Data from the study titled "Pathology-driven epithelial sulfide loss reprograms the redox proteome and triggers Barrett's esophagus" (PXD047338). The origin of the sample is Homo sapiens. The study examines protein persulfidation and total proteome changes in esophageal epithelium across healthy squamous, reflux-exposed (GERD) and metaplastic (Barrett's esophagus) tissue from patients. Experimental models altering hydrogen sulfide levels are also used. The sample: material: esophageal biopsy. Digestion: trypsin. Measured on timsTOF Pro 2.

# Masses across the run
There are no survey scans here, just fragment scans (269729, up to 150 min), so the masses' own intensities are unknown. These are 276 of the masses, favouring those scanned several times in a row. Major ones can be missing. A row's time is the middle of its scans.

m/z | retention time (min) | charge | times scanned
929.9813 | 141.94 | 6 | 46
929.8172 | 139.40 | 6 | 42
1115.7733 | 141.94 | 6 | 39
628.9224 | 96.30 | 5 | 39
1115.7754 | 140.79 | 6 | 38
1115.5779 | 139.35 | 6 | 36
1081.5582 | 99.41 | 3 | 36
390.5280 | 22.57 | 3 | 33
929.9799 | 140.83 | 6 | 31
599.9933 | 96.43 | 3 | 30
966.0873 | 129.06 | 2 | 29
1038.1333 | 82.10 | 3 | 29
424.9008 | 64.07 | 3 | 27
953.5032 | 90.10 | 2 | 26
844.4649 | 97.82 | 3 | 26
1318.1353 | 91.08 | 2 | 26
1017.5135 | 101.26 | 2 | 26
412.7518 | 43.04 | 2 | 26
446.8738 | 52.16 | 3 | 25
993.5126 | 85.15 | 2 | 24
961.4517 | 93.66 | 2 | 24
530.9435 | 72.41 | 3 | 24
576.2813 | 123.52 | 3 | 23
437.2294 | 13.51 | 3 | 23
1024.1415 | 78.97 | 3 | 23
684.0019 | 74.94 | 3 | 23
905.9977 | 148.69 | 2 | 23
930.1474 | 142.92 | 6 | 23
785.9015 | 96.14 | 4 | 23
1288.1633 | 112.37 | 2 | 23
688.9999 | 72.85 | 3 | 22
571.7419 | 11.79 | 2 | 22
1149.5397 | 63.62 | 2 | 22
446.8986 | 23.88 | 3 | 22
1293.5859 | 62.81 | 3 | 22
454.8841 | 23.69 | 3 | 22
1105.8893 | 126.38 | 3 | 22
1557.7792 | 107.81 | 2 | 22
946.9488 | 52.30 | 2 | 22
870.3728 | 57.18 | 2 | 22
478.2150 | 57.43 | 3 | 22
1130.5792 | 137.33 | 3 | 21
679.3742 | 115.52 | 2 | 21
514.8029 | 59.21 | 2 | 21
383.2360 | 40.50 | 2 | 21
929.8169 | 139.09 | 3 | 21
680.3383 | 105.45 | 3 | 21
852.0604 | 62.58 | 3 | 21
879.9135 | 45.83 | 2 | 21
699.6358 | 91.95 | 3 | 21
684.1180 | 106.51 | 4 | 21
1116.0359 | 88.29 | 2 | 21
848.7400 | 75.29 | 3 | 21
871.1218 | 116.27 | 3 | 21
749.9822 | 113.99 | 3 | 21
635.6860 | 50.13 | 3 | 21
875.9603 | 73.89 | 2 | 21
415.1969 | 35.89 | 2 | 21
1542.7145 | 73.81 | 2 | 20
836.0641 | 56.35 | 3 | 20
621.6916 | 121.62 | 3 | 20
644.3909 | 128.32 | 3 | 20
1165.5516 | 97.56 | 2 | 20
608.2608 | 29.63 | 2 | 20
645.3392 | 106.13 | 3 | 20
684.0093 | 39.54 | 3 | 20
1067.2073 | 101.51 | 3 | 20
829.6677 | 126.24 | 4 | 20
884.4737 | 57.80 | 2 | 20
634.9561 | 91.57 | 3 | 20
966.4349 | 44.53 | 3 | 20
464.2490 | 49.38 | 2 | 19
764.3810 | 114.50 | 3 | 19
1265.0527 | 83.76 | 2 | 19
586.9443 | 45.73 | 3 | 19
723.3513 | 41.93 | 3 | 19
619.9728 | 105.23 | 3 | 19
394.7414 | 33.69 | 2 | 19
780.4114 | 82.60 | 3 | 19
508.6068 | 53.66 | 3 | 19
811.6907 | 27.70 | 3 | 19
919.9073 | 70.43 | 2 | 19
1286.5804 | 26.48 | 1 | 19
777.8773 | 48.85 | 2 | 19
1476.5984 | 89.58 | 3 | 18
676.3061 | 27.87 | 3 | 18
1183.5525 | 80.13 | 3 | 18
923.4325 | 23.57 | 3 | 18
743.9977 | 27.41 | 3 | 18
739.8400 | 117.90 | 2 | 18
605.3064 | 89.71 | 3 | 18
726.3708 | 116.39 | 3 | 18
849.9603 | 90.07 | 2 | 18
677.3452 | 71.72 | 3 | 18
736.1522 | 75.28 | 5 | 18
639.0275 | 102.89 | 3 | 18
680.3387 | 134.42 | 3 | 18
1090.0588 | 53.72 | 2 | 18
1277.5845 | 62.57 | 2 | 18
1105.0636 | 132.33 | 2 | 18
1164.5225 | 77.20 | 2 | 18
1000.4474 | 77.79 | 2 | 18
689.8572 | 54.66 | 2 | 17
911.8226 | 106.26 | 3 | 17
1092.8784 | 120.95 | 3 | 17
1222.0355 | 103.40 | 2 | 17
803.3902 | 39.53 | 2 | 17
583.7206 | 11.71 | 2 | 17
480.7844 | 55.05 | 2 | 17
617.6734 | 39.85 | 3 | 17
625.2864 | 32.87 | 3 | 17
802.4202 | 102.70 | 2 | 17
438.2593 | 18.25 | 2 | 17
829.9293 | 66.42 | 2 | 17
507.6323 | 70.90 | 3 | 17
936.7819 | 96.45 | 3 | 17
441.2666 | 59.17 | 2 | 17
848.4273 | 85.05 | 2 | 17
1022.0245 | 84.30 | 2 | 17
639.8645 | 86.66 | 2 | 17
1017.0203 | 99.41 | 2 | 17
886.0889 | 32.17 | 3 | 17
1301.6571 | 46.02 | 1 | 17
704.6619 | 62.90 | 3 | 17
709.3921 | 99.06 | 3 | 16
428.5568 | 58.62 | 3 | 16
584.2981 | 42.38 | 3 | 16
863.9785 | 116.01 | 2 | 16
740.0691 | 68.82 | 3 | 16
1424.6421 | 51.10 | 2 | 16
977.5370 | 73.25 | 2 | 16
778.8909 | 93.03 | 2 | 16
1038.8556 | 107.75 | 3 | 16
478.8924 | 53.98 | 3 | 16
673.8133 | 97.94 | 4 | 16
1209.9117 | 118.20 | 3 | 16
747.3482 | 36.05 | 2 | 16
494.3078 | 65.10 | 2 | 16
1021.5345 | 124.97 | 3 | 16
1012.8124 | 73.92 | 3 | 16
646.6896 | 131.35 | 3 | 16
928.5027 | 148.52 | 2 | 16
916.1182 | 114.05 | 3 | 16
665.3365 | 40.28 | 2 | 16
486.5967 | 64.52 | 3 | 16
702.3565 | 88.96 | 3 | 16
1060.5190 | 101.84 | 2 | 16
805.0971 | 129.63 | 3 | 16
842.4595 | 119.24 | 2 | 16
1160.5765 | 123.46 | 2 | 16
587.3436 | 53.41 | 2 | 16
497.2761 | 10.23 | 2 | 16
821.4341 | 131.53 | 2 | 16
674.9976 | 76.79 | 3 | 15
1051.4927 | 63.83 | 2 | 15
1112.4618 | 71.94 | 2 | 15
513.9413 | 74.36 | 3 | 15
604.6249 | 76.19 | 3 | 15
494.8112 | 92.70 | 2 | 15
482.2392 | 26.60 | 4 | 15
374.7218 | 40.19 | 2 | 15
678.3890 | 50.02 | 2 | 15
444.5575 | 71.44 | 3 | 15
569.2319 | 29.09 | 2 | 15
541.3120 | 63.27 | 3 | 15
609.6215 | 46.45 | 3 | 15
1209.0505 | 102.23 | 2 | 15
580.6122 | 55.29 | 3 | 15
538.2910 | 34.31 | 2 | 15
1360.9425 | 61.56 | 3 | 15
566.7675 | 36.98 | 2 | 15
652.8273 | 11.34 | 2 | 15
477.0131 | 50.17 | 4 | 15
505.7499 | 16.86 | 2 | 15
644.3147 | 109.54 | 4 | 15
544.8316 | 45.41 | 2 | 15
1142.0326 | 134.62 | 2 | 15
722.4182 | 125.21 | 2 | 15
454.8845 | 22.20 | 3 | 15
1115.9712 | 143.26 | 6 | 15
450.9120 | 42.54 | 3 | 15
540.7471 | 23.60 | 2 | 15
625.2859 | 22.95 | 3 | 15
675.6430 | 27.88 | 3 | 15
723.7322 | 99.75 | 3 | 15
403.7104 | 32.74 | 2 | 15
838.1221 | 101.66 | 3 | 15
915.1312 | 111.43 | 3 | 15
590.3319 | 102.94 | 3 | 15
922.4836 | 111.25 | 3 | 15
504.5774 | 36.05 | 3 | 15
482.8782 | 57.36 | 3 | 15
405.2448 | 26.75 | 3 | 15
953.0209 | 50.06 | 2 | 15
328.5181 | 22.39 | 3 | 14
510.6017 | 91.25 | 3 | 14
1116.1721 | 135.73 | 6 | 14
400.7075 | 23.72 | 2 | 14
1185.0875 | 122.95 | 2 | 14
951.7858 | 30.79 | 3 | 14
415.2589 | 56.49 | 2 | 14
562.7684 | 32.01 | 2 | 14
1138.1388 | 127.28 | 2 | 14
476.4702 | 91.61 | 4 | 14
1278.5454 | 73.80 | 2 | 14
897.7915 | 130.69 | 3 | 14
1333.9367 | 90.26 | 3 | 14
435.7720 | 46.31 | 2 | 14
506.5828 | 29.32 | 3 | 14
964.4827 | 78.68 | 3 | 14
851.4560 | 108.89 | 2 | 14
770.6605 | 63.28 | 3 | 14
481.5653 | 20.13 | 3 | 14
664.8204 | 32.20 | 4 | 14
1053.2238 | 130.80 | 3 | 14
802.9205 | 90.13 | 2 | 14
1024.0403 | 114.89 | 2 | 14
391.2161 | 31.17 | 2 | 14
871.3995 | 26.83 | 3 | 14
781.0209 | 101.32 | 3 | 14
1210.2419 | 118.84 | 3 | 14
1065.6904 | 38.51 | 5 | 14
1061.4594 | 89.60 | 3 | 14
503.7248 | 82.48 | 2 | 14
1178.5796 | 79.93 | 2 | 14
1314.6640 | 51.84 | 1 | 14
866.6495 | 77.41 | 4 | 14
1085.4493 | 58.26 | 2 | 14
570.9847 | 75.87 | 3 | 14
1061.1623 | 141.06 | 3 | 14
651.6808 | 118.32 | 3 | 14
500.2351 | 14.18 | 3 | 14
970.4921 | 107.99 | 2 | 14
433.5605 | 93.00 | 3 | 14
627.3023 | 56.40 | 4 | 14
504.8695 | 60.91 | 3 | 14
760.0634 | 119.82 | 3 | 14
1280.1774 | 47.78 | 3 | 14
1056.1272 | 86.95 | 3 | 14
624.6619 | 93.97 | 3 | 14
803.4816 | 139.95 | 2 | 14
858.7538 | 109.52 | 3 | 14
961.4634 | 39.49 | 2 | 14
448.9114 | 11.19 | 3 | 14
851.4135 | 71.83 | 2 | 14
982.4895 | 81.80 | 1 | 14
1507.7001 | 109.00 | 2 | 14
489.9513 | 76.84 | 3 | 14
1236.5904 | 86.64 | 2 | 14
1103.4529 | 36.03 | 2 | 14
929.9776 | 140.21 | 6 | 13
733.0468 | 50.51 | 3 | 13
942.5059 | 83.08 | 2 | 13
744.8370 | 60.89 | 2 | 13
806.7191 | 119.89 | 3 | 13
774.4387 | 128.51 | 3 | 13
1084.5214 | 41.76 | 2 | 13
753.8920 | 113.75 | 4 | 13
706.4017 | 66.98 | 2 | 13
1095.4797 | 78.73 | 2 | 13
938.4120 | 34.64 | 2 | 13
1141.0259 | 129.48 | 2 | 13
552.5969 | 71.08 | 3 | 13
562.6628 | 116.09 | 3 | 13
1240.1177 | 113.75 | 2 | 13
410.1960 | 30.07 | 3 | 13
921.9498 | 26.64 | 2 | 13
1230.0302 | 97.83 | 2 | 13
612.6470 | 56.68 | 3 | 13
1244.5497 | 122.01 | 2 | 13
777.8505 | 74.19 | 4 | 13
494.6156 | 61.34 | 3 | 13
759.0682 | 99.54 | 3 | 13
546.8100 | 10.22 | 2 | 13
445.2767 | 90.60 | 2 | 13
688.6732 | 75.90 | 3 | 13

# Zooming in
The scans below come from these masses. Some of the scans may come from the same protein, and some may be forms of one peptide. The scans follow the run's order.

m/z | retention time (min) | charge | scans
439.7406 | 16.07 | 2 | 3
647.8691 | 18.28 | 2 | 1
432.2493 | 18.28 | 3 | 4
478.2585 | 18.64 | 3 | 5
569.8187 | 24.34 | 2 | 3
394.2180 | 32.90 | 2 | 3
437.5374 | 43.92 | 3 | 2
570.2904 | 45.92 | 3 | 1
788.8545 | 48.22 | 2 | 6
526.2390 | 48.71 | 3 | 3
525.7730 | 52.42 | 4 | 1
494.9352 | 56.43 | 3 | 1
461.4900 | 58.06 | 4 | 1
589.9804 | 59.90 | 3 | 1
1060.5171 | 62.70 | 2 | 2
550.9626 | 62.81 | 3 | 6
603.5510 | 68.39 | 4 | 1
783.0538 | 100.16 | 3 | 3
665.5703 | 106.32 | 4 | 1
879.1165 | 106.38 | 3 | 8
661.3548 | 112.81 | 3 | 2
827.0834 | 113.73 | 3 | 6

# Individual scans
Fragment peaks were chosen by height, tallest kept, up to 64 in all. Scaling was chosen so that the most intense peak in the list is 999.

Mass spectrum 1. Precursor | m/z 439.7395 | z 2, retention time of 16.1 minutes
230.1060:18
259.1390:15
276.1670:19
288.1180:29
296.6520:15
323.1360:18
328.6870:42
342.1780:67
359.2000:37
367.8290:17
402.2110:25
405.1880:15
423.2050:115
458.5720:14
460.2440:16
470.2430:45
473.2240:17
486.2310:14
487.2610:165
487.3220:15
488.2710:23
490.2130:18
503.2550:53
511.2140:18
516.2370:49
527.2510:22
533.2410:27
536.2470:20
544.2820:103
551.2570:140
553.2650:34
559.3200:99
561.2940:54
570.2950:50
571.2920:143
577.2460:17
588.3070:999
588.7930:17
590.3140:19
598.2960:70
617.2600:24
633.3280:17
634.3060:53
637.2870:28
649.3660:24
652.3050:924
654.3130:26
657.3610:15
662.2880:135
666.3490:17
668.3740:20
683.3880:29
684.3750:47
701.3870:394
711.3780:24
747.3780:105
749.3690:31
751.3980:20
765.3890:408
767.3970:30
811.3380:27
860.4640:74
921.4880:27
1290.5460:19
Fragment annotation:
- 276.1670: y2
- 423.2050: y3
- 551.2570: y4
- 652.3050: y5
- 765.3890: y6
- 259.1390: y2-NH3
- 359.2000: y3-CH4SO
- 405.1880: y3-H2O
- 487.2610: y4-CH4SO
- 533.2410: y4-H2O
- 588.3070: y5-CH4SO
- 701.3870: y6-CH4SO
- 747.3780: y6-H2O
Candidates:
  LLTQM[Oxidation]TR: 99%

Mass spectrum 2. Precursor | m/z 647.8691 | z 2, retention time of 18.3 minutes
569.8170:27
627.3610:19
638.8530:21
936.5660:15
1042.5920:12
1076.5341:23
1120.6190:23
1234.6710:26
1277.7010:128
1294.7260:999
Fragment annotation:
- 936.5660: y8
- 1120.6190: b10
- 638.8530: precursor-H2O^2+
- 1294.7260: precursor
Candidates:
  SRDVAPLPQRR: 60%
  another sequence or form: 40%

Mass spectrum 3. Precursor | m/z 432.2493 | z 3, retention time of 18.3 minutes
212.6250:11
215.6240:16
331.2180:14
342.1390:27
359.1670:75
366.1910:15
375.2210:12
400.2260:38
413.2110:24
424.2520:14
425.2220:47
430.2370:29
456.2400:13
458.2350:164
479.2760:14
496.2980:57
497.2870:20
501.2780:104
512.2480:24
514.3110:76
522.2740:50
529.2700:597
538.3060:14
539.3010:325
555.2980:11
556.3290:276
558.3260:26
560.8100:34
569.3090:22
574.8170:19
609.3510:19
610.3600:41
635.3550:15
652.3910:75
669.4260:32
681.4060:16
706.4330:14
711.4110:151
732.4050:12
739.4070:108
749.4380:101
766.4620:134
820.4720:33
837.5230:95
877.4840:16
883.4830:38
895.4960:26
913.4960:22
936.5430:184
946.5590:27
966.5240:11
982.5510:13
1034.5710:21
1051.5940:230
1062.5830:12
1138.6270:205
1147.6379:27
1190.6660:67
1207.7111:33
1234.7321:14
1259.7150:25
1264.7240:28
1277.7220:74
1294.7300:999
Fragment annotation:
- 331.2180: y2
- 556.3290: y4
- 766.4620: y6
- 1051.5940: y9
- 1207.7111: y10
- 359.1670: b3
- 458.2350: b4
- 529.2700: b5
- 739.4070: b7
- 560.8100: b10^2+
- 539.3010: y4-NH3
- 652.3910: y5-NH3
- 749.4380: y6-NH3
- 375.2210: y6-NH3^2+
- 820.4720: y7-NH3
- 1034.5710: y9-NH3
- 1190.6660: y10-NH3
- 342.1390: b3-NH3
- 512.2480: b5-NH3
- 430.2370: a4
- 501.2780: a5
- 711.4110: a7
- 1294.7300: precursor
Candidates:
  SRDVAPLPQRR: 99%

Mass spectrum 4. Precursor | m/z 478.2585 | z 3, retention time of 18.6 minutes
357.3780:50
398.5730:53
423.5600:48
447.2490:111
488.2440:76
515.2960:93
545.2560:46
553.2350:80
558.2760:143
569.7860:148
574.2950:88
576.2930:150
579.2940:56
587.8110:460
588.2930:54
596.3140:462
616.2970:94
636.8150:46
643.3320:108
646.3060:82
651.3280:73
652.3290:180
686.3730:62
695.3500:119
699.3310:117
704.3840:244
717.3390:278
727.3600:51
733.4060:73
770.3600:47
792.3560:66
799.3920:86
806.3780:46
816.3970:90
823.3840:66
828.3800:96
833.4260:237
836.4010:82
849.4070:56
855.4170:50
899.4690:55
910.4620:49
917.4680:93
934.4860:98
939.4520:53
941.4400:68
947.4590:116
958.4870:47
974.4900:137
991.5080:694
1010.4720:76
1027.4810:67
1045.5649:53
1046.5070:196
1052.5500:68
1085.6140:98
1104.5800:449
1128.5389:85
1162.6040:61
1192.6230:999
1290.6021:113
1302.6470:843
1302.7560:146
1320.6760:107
Fragment annotation:
- 447.2490: y4
- 576.2930: y5
- 704.3840: y6
- 833.4260: y7
- 934.4860: y8
- 991.5080: y9
- 1104.5800: y10
- 596.3140: y11^2+
- 558.2760: y5-H2O
- 686.3730: y6-H2O
- 816.3970: y7-NH3
- 917.4680: y8-NH3
- 974.4900: y9-NH3
- 587.8110: y11-NH3^2+
- 1302.6470: y12-NH3
- 651.3280: y12-H2O^2+
Candidates:
  LQSLGTEKETAQK: 99%

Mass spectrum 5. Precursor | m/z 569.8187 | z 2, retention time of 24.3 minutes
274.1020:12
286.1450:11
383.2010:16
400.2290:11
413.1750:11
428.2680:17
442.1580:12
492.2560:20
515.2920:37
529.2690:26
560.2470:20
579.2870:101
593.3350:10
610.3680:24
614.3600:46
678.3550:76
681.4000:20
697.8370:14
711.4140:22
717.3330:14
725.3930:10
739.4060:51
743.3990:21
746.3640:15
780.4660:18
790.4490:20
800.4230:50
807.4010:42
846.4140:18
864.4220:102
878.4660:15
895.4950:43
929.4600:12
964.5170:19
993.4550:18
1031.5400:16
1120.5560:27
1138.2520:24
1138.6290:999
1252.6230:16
Against scan 3, this peptide measures about 156.10 Da lighter. Recurring here: scan 3's b5 and b7. Shifted by that mass: scan 3's y4 to 400.2290 (y3 here), y6 to 610.3680 (y5 here), y9 to 895.4950 (y8 here).
Fragment annotation:
- 400.2290: y3
- 610.3680: y5
- 681.4000: y6
- 780.4660: y7
- 895.4950: y8
- 529.2690: b5
- 739.4060: b7
- 964.5170: b9
- 383.2010: y3-NH3
- 593.3350: y5-NH3
- 878.4660: y8-NH3
- 711.4140: a7
- 1138.6290: precursor
Candidates:
  SRDVAPLPQR: 90%
Probably co-isolated: SGEGEVSGLM[Oxidation]R/2 at m/z 569.26, with b3 274.1020, y4 492.2560, y5 579.2870, y6 678.3550, y7 807.4010, y8 864.4220, y9 993.4550

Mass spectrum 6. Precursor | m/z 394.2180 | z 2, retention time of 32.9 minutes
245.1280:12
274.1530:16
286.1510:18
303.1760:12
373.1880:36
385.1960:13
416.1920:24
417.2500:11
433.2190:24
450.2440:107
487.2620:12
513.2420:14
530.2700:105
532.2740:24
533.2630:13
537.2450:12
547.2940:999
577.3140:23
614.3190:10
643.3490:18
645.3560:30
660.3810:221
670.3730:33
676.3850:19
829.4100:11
Fragment annotation:
- 417.2500: y3
- 532.2740: y4
- 645.3560: y5
- 286.1510: y2-H2O
Candidates:
  AALDLER: 75%
  another sequence or form: 25%

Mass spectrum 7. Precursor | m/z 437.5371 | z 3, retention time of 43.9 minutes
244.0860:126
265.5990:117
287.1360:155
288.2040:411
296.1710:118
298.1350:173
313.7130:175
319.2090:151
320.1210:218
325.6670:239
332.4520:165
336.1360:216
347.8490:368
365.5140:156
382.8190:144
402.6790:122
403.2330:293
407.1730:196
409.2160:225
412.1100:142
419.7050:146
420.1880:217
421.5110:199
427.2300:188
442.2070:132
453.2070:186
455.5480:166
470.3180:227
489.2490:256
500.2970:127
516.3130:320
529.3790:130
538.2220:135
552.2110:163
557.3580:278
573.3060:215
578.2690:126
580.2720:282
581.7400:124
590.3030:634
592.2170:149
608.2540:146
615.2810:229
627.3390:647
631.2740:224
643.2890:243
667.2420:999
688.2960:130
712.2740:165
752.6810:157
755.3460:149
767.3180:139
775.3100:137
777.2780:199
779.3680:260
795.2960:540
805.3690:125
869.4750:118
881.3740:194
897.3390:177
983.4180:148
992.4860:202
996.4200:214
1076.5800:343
Fragment annotation:
- 288.2040: y2
- 403.2330: y3
- 516.3130: y4
- 667.2420: b6
- 795.2960: b7
- 627.3390: y5-NH3
- 992.4860: y9-H2O
- 777.2780: b7-H2O
Candidates:
  YHAVGDQLDLR, carrying an aluminium ion in place of three protons (+23.958 Da) at an undetermined site: 30%
  another sequence or form: 70%

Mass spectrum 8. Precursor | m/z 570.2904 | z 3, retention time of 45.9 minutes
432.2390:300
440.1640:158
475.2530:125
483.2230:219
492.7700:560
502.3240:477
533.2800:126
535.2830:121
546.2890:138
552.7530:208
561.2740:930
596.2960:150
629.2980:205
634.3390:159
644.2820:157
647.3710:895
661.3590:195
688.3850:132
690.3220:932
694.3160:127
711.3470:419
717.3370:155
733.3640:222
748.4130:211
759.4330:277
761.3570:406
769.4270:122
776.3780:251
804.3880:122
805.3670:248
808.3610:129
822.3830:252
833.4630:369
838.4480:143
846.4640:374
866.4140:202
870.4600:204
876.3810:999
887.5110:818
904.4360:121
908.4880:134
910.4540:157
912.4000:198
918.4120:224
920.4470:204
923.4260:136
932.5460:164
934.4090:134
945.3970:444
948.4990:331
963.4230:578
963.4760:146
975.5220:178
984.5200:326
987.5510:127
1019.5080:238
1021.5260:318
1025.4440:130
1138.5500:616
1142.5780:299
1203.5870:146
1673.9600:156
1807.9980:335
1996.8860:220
Fragment annotation:
- 647.3710: y6
- 833.4630: y8
- 948.4990: y9
- 432.2390: b3
- 561.2740: b4
- 690.3220: b5
- 761.3570: b6
- 876.3810: b7
- 963.4230: b8
- 945.3970: b8-H2O
- 533.2800: a4
- 733.3640: a6
Candidates:
  RFQEEADSVSQTLAK: 99%

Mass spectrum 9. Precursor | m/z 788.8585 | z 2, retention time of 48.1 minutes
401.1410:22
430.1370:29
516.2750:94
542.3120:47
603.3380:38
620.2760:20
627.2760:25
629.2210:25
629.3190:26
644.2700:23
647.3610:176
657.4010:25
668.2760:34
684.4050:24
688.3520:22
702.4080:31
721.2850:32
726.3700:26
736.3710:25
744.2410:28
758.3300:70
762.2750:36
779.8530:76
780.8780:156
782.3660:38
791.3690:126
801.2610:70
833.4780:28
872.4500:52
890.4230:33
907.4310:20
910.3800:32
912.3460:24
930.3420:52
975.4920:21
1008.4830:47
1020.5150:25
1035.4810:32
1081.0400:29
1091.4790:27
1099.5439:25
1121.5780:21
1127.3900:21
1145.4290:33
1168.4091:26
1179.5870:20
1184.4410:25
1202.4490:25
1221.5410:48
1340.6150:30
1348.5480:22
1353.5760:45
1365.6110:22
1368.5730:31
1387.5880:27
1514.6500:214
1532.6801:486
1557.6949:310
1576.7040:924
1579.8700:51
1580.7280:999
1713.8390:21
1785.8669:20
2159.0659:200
Fragment annotation: none
Candidates: none found

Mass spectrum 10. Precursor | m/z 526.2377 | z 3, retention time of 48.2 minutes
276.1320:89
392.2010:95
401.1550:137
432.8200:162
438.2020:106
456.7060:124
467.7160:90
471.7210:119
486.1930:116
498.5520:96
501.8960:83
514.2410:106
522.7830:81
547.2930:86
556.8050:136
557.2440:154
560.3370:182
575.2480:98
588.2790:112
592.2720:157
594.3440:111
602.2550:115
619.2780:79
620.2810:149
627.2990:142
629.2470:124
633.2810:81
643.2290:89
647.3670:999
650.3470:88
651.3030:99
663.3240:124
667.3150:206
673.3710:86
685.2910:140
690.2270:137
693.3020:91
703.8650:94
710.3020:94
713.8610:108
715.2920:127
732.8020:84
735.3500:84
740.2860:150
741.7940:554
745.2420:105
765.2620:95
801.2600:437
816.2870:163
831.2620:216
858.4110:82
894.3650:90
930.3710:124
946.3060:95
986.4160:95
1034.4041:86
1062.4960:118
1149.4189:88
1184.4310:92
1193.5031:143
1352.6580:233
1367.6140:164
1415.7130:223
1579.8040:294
Fragment annotation:
- 560.3370: y5
- 647.3670: y6
- 276.1320: b2
- 831.2620: b7
Candidates:
  FQEEADSVSQTLAK + an aluminium ion in place of three protons (+23.958 Da) (site open): 40%
  another sequence or form: 60%

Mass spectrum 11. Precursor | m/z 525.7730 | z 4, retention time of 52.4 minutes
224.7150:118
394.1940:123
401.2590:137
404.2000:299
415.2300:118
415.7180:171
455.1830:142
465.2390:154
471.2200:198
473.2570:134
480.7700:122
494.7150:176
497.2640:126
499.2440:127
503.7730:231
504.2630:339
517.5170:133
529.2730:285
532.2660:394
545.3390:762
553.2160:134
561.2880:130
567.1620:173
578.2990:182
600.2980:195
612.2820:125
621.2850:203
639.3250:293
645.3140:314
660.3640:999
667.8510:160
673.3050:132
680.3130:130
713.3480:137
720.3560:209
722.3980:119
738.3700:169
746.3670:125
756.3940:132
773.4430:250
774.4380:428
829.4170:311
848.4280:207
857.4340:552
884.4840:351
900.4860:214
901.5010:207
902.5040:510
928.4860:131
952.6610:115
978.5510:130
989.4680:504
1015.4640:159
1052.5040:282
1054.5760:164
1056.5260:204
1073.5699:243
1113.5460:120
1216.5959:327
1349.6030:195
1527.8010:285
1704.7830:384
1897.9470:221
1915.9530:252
Fragment annotation:
- 545.3390: y4
- 660.3640: y5
- 773.4430: y6
- 901.5010: y7
- 1073.5699: y9
- 415.2300: y11^3+
- 1915.9530: y16
- 639.3250: y16^3+
- 720.3560: b6
- 857.4340: b7
- 600.2980: b11^2+
- 884.4840: y7-NH3
- 1056.5260: y9-NH3
- 578.2990: y10-NH3^2+
- 1897.9470: y16-H2O
Candidates:
  ALTDRYHAVGDQLDLREK: 90%

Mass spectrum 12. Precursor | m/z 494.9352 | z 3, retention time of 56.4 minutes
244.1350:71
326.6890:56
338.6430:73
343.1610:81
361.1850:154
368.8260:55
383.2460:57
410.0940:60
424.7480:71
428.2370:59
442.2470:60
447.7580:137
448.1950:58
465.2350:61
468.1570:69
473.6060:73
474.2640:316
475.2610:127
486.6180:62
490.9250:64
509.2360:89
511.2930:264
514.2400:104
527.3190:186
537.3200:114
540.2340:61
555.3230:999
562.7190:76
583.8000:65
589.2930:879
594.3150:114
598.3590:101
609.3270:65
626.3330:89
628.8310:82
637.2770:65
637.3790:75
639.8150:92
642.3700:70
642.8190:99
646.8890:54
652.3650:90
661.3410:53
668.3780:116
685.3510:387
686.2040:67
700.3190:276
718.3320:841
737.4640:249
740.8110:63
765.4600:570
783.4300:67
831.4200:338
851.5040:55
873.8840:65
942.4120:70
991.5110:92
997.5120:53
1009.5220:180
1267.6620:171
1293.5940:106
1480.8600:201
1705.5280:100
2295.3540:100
Fragment annotation:
- 361.1850: y3
- 474.2640: y4
- 589.2930: y5
- 718.3320: y6
- 831.4200: y7
- 685.3510: y12^2+
- 555.3230: b5
- 652.3650: b6
- 326.6890: b6^2+
- 765.4600: b7
- 447.7580: b8^2+
- 1009.5220: b9
- 626.3330: b11^2+
- 700.3190: y6-H2O
- 537.3200: b5-H2O
- 991.5110: b9-H2O
- 737.4640: a7
Candidates:
  LSRPTPLEDLEGR: 99%

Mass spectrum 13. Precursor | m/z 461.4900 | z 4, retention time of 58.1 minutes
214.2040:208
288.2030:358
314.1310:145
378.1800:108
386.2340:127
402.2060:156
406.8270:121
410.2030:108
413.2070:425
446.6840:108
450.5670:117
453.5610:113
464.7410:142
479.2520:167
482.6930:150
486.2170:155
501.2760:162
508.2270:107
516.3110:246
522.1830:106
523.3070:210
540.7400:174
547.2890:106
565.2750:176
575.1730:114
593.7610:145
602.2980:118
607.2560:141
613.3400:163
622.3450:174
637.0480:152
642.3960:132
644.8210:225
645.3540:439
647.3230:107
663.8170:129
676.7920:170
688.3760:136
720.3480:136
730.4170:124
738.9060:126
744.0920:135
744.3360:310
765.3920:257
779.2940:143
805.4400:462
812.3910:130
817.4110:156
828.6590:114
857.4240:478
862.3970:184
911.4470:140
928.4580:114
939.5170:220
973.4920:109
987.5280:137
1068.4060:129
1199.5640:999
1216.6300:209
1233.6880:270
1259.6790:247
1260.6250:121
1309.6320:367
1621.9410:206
Compared with scan 11, this peptide measures about 257.13 Da lighter. The peaks in common include scan 11's b7. Shifted by that mass: scan 11's y4 to 288.2030 (y2 here), y6 to 516.3110 (y4 here).
Fragment annotation:
- 288.2030: y2
- 516.3110: y4
- 857.4240: b7
- 928.4580: b8
- 464.7410: b8^2+
- 1199.5640: b11
- 911.4470: b8-NH3
- 1309.6320: b12-H2O
Candidates:
  ALTDRYHAVGDQLDLR: 90%

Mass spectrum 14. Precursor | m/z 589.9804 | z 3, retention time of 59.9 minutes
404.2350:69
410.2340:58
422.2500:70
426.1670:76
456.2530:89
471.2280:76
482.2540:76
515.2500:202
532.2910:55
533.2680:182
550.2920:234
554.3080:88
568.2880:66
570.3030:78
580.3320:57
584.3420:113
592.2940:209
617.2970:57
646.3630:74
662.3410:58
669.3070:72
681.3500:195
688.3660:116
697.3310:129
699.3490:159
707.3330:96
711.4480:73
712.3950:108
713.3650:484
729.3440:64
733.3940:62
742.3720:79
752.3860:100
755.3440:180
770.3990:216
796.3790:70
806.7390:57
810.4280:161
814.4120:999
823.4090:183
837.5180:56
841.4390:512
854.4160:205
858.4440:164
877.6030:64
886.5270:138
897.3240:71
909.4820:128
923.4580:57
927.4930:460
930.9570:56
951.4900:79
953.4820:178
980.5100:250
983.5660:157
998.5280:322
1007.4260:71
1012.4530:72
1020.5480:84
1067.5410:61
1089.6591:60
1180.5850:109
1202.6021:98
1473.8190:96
Fragment annotation:
- 550.2920: y4
- 713.3650: y5
- 814.4120: y6
- 927.4930: y7
- 998.5280: y8
- 584.3420: b5
- 770.3990: b7
- 841.4390: b8
- 532.2910: y4-H2O
- 533.2680: y4-NH3
- 909.4820: y7-H2O
- 980.5100: y8-H2O
- 681.3500: b6-H2O
- 752.3860: b7-H2O
Candidates:
  EKVVQDAALTYQQFK: 90%

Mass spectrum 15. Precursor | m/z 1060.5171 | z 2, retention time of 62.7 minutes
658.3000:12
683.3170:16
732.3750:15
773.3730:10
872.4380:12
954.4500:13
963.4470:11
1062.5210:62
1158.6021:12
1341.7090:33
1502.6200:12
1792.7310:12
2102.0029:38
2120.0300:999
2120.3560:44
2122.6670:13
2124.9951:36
Fragment annotation:
- 773.3730: y8
- 872.4380: y9
- 954.4500: y18^2+
- 658.3000: b6
- 963.4470: b9
- 2120.0300: precursor
Candidates:
  LVDNTDPHAWVVQGPGGETK: 90%

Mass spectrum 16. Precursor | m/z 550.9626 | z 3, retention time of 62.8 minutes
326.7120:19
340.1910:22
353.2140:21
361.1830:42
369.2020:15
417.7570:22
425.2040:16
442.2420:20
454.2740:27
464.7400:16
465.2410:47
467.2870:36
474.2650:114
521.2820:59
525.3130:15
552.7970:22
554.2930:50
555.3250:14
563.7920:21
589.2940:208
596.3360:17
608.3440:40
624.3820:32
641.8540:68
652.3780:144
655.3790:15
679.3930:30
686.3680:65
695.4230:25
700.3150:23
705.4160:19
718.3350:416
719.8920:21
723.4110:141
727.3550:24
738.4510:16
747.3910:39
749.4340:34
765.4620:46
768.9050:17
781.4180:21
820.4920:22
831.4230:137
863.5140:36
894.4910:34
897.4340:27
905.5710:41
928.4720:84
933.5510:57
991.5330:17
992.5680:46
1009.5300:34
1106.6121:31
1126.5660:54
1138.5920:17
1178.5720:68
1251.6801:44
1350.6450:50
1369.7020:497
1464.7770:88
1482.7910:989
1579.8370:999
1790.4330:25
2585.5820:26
Relative to scan 12, the neutral mass is about 168.08 Da heavier. Shared peaks include that scan's y3, y4, y5, y6 and y7. Moved by the same mass: scan 12's b5 to 723.4110 (b7 here), b7 to 933.5510 (b9 here).
Fragment annotation:
- 361.1830: y3
- 474.2650: y4
- 589.2940: y5
- 718.3350: y6
- 831.4230: y7
- 928.4720: y8
- 464.7400: y8^2+
- 1126.5660: y10
- 563.7920: y10^2+
- 1369.7020: y12
- 1482.7910: y13
- 1579.8370: y14
- 525.3130: b5
- 723.4110: b7
- 933.5510: b9
- 1464.7770: y13-H2O
- 781.4180: y14-H2O^2+
- 695.4230: a7
- 442.2420: internal SRPT
- 454.2740: internal PLSR
- 652.3780: internal PLSRPT
Candidates:
  APLSRPTPLEDLEGR: 99%

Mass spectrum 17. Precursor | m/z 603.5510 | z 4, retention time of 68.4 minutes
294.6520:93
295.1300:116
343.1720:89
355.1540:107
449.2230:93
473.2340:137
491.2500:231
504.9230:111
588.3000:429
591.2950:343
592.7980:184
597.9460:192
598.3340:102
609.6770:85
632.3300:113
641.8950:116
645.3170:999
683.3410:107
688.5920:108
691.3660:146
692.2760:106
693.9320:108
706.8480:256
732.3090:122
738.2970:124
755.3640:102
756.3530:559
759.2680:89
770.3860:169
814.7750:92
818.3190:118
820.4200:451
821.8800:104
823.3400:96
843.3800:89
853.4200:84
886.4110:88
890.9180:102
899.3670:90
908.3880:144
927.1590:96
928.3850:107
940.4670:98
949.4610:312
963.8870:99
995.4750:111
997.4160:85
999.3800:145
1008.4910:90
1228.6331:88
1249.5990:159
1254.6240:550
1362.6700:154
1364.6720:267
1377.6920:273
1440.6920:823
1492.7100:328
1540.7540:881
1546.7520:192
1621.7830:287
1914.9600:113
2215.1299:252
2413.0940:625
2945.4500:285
Fragment annotation:
- 491.2500: y5
- 588.3000: y6
- 294.6520: y6^2+
- 645.3170: y7
- 1228.6331: y12
- 683.3410: y13^2+
- 949.4610: b8
- 1254.6240: b11
- 1440.6920: b12
- 770.3860: b13^2+
- 473.2340: y5-H2O
- 755.3640: y8-H2O
- 756.3530: y8-NH3
- 995.4750: y19-NH3^2+
- 1621.7830: b14-NH3
Candidates:
  YKLVDNTDPHAWVVQGPGGETK: 90%

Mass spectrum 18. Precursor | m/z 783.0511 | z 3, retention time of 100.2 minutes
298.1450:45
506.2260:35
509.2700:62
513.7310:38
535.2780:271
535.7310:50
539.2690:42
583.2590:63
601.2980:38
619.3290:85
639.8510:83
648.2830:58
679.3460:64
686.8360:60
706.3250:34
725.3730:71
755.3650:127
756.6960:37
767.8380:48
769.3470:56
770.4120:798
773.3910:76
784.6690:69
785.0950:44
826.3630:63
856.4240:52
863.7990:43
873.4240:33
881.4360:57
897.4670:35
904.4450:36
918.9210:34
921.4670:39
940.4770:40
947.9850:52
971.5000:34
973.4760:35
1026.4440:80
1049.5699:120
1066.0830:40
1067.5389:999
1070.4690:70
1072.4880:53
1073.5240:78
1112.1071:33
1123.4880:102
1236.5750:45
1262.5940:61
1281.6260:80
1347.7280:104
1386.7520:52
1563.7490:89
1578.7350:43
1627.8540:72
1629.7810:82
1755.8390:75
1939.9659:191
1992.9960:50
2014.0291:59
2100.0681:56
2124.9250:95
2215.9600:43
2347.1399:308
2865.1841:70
Fragment annotation:
- 770.4120: y7
- 1067.5389: y10
- 1629.7810: y15
- 921.4670: y17^2+
- 2014.0291: y19
- 506.2260: b5
- 1070.4690: b10
- 881.4360: y8-H2O
- 856.4240: y16-NH3^2+
- 601.2980: b6-H2O
- 1262.5940: b12-H2O
- 2347.1399: precursor
Candidates:
  GFEATLVQEAPIPAEPGALQER plus an aluminium ion in place of three protons (+23.958 Da), site not determined: 40%
  another sequence or form: 60%

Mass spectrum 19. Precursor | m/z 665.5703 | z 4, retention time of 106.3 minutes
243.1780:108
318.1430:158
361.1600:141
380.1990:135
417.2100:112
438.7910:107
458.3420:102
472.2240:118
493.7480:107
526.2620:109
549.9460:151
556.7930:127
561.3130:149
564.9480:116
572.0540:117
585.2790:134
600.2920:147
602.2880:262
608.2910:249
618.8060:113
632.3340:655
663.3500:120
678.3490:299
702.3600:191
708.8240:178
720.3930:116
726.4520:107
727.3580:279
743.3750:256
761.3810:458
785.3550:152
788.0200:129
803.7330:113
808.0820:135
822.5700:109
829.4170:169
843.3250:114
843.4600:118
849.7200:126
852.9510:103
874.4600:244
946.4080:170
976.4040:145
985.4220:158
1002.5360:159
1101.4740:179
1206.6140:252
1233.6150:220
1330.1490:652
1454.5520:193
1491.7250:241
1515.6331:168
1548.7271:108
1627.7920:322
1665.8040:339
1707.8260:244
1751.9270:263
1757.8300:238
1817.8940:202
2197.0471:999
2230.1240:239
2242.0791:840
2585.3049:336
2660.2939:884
Fragment annotation:
- 632.3340: y5
- 761.3810: y6
- 874.4600: y7
- 1002.5360: y8
- 1707.8260: y14
- 803.7330: y23^3+
- 743.3750: y6-H2O
- 556.7930: y9-H2O^2+
- 1491.7250: y12-H2O
- 1817.8940: y16-H2O
- 1330.1490: precursor^2+
Candidates:
  YSPAPGGPPGAPTELLQQLEAEEKR + an aluminium ion in place of three protons (+23.958 Da) (site open): 40%
  another sequence or form: 60%

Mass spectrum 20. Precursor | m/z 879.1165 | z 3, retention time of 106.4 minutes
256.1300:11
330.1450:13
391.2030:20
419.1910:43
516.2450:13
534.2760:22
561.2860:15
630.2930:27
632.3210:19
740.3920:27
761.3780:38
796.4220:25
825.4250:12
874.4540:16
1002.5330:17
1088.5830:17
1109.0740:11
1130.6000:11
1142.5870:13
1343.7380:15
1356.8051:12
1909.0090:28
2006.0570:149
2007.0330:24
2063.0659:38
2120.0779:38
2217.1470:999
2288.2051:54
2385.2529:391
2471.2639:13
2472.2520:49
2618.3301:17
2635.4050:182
Fragment annotation:
- 761.3780: y6
- 874.4540: y7
- 1002.5330: y8
- 1130.6000: y9
- 1909.0090: y17
- 2006.0570: y18
- 2063.0659: y19
- 2120.0779: y20
- 2217.1470: y21
- 1109.0740: y21^2+
- 2288.2051: y22
- 2385.2529: y23
- 2472.2520: y24
- 419.1910: b4
- 516.2450: b5
- 630.2930: b7
- 330.1450: b3-H2O
- 256.1300: internal SPA
Candidates:
  YSPAPGGPPGAPTELLQQLEAEEKR: 99%

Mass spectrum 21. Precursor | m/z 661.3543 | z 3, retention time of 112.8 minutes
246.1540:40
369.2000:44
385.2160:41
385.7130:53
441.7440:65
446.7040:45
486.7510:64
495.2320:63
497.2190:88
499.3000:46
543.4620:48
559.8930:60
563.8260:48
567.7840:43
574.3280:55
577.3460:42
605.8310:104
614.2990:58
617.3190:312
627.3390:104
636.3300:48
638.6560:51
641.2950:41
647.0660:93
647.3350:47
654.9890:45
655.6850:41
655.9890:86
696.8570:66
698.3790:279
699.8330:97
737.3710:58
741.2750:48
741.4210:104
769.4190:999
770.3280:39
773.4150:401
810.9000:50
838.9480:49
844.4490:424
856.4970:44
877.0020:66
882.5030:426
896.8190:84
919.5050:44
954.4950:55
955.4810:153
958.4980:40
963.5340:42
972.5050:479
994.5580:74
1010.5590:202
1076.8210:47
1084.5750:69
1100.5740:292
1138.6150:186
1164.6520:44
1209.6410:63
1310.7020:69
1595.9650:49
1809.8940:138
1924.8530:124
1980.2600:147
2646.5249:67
Fragment annotation:
- 844.4490: y7
- 972.5050: y8
- 769.4190: b7
- 385.2160: b7^2+
- 1010.5590: b9
- 1138.6150: b10
- 627.3390: b11^2+
- 954.4950: y8-H2O
- 955.4810: y8-NH3
- 838.9480: b15-H2O^2+
- 741.4210: a7
- 655.6850: precursor-NH3^3+
Candidates:
  AALDLERQIQDADRVIR: 85%
  another sequence or form: 15%

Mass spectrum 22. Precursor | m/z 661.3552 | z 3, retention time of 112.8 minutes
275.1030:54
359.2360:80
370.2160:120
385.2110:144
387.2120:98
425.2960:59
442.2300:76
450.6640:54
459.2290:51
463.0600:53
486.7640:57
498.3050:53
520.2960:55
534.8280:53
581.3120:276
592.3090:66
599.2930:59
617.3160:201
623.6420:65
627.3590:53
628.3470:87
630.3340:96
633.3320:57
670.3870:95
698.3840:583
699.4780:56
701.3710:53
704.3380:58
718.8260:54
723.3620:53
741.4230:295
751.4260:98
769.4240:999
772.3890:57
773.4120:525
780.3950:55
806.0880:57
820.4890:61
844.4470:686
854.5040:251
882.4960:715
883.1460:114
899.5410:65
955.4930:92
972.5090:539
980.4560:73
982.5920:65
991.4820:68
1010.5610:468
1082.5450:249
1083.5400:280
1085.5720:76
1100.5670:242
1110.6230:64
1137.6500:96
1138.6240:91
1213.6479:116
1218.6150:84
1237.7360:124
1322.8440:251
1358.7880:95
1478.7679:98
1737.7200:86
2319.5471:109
The same precursor as scan 21 and at about the same time. Recurring here: that scan's b7, b7^2+, b9, b10, y7 and y8.
Fragment annotation:
- 844.4470: y7
- 972.5090: y8
- 486.7640: y8^2+
- 1213.6479: y10
- 769.4240: b7
- 385.2110: b7^2+
- 1010.5610: b9
- 1138.6240: b10
- 955.4930: y8-NH3
- 741.4230: a7
- 1110.6230: a10
Candidates:
  AALDLERQIQDADRVIR: 55%
  another sequence or form: 45%

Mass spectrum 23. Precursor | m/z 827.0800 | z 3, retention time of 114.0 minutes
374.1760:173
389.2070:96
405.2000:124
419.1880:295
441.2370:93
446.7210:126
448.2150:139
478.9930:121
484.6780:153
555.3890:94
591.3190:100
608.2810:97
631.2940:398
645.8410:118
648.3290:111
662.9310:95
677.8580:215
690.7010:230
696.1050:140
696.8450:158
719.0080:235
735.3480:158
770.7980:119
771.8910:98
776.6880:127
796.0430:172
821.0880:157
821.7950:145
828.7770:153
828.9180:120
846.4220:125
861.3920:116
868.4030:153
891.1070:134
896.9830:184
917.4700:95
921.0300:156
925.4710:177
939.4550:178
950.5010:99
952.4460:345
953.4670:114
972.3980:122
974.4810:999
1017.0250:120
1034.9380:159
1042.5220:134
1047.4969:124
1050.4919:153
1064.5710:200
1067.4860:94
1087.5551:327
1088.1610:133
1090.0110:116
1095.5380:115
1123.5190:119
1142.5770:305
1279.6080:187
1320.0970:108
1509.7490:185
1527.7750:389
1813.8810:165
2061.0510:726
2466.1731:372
Against scan 20, this peptide measures about 156.11 Da lighter. Recurring here: that scan's b4. Moved by the same mass: that scan's y8 to 846.4220 (y7 here), y9 to 974.4810 (y8 here), y21 to 2061.0510 (y20 here).
Fragment annotation:
- 405.2000: y3
- 846.4220: y7
- 974.4810: y8
- 1087.5551: y9
- 1527.7750: y13
- 925.4710: y17^2+
- 2061.0510: y20
- 419.1880: b4
- 952.4460: b11
- 1279.6080: b14
- 821.0880: precursor-H2O^3+
Candidates:
  YSPAPGGPPGAPTELLQQLEAEEK: 90%

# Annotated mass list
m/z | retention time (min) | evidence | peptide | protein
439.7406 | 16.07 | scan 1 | LLTQM[Oxidation]TR | EVPL
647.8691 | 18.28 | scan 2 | SRDVAPLPQRR (uncertain) | EVPL, if the peptide is right
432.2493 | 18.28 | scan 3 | SRDVAPLPQRR | EVPL
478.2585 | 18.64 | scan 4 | LQSLGTEKETAQK | EVPL
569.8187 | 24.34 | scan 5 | SRDVAPLPQR | EVPL
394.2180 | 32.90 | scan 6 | AALDLER (uncertain) | EVPL, if the peptide is right
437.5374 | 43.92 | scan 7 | YHAVGDQLDLR plus an aluminium ion in place of three protons (+23.958 Da), site not determined (only a guess) | EVPL, if the peptide is right
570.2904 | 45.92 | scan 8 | RFQEEADSVSQTLAK | EVPL
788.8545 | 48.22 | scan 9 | unknown | -
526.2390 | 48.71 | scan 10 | FQEEADSVSQTLAK, carrying an aluminium ion in place of three protons (+23.958 Da) at an undetermined site (only a guess) | EVPL, if the peptide is right
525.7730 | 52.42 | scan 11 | ALTDRYHAVGDQLDLREK | EVPL
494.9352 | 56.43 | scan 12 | LSRPTPLEDLEGR | EVPL
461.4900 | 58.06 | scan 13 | ALTDRYHAVGDQLDLR | EVPL
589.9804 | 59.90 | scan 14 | EKVVQDAALTYQQFK | EVPL
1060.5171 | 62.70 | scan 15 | LVDNTDPHAWVVQGPGGETK | EVPL
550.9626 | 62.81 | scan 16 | APLSRPTPLEDLEGR | EVPL
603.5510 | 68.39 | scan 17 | YKLVDNTDPHAWVVQGPGGETK | EVPL
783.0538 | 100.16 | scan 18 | GFEATLVQEAPIPAEPGALQER and an aluminium ion in place of three protons (+23.958 Da), position not fixed by the fragments (only a guess) | EVPL, if the peptide is right
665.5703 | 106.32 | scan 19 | YSPAPGGPPGAPTELLQQLEAEEKR plus an aluminium ion in place of three protons (+23.958 Da), site not determined (only a guess) | EVPL, if the peptide is right
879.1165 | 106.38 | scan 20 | YSPAPGGPPGAPTELLQQLEAEEKR | EVPL
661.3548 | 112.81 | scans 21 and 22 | AALDLERQIQDADRVIR | EVPL
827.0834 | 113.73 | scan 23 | YSPAPGGPPGAPTELLQQLEAEEK | EVPL

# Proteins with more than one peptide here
- Scans 1, 3, 4, 5, 8, 11, 12, 13, 14, 15, 16, 17, 20, 21 and 23: 15 peptides of Envoplakin (EVPL, Q92817). These scans cover residues 337-351, 360-384, 399-409, 437-458, 527-533, 551-565, 576-588, 633-649 and 726-756 of its 2033 residues. Scans 2, 6, 7, 10, 18, 19 and 22 may belong here too.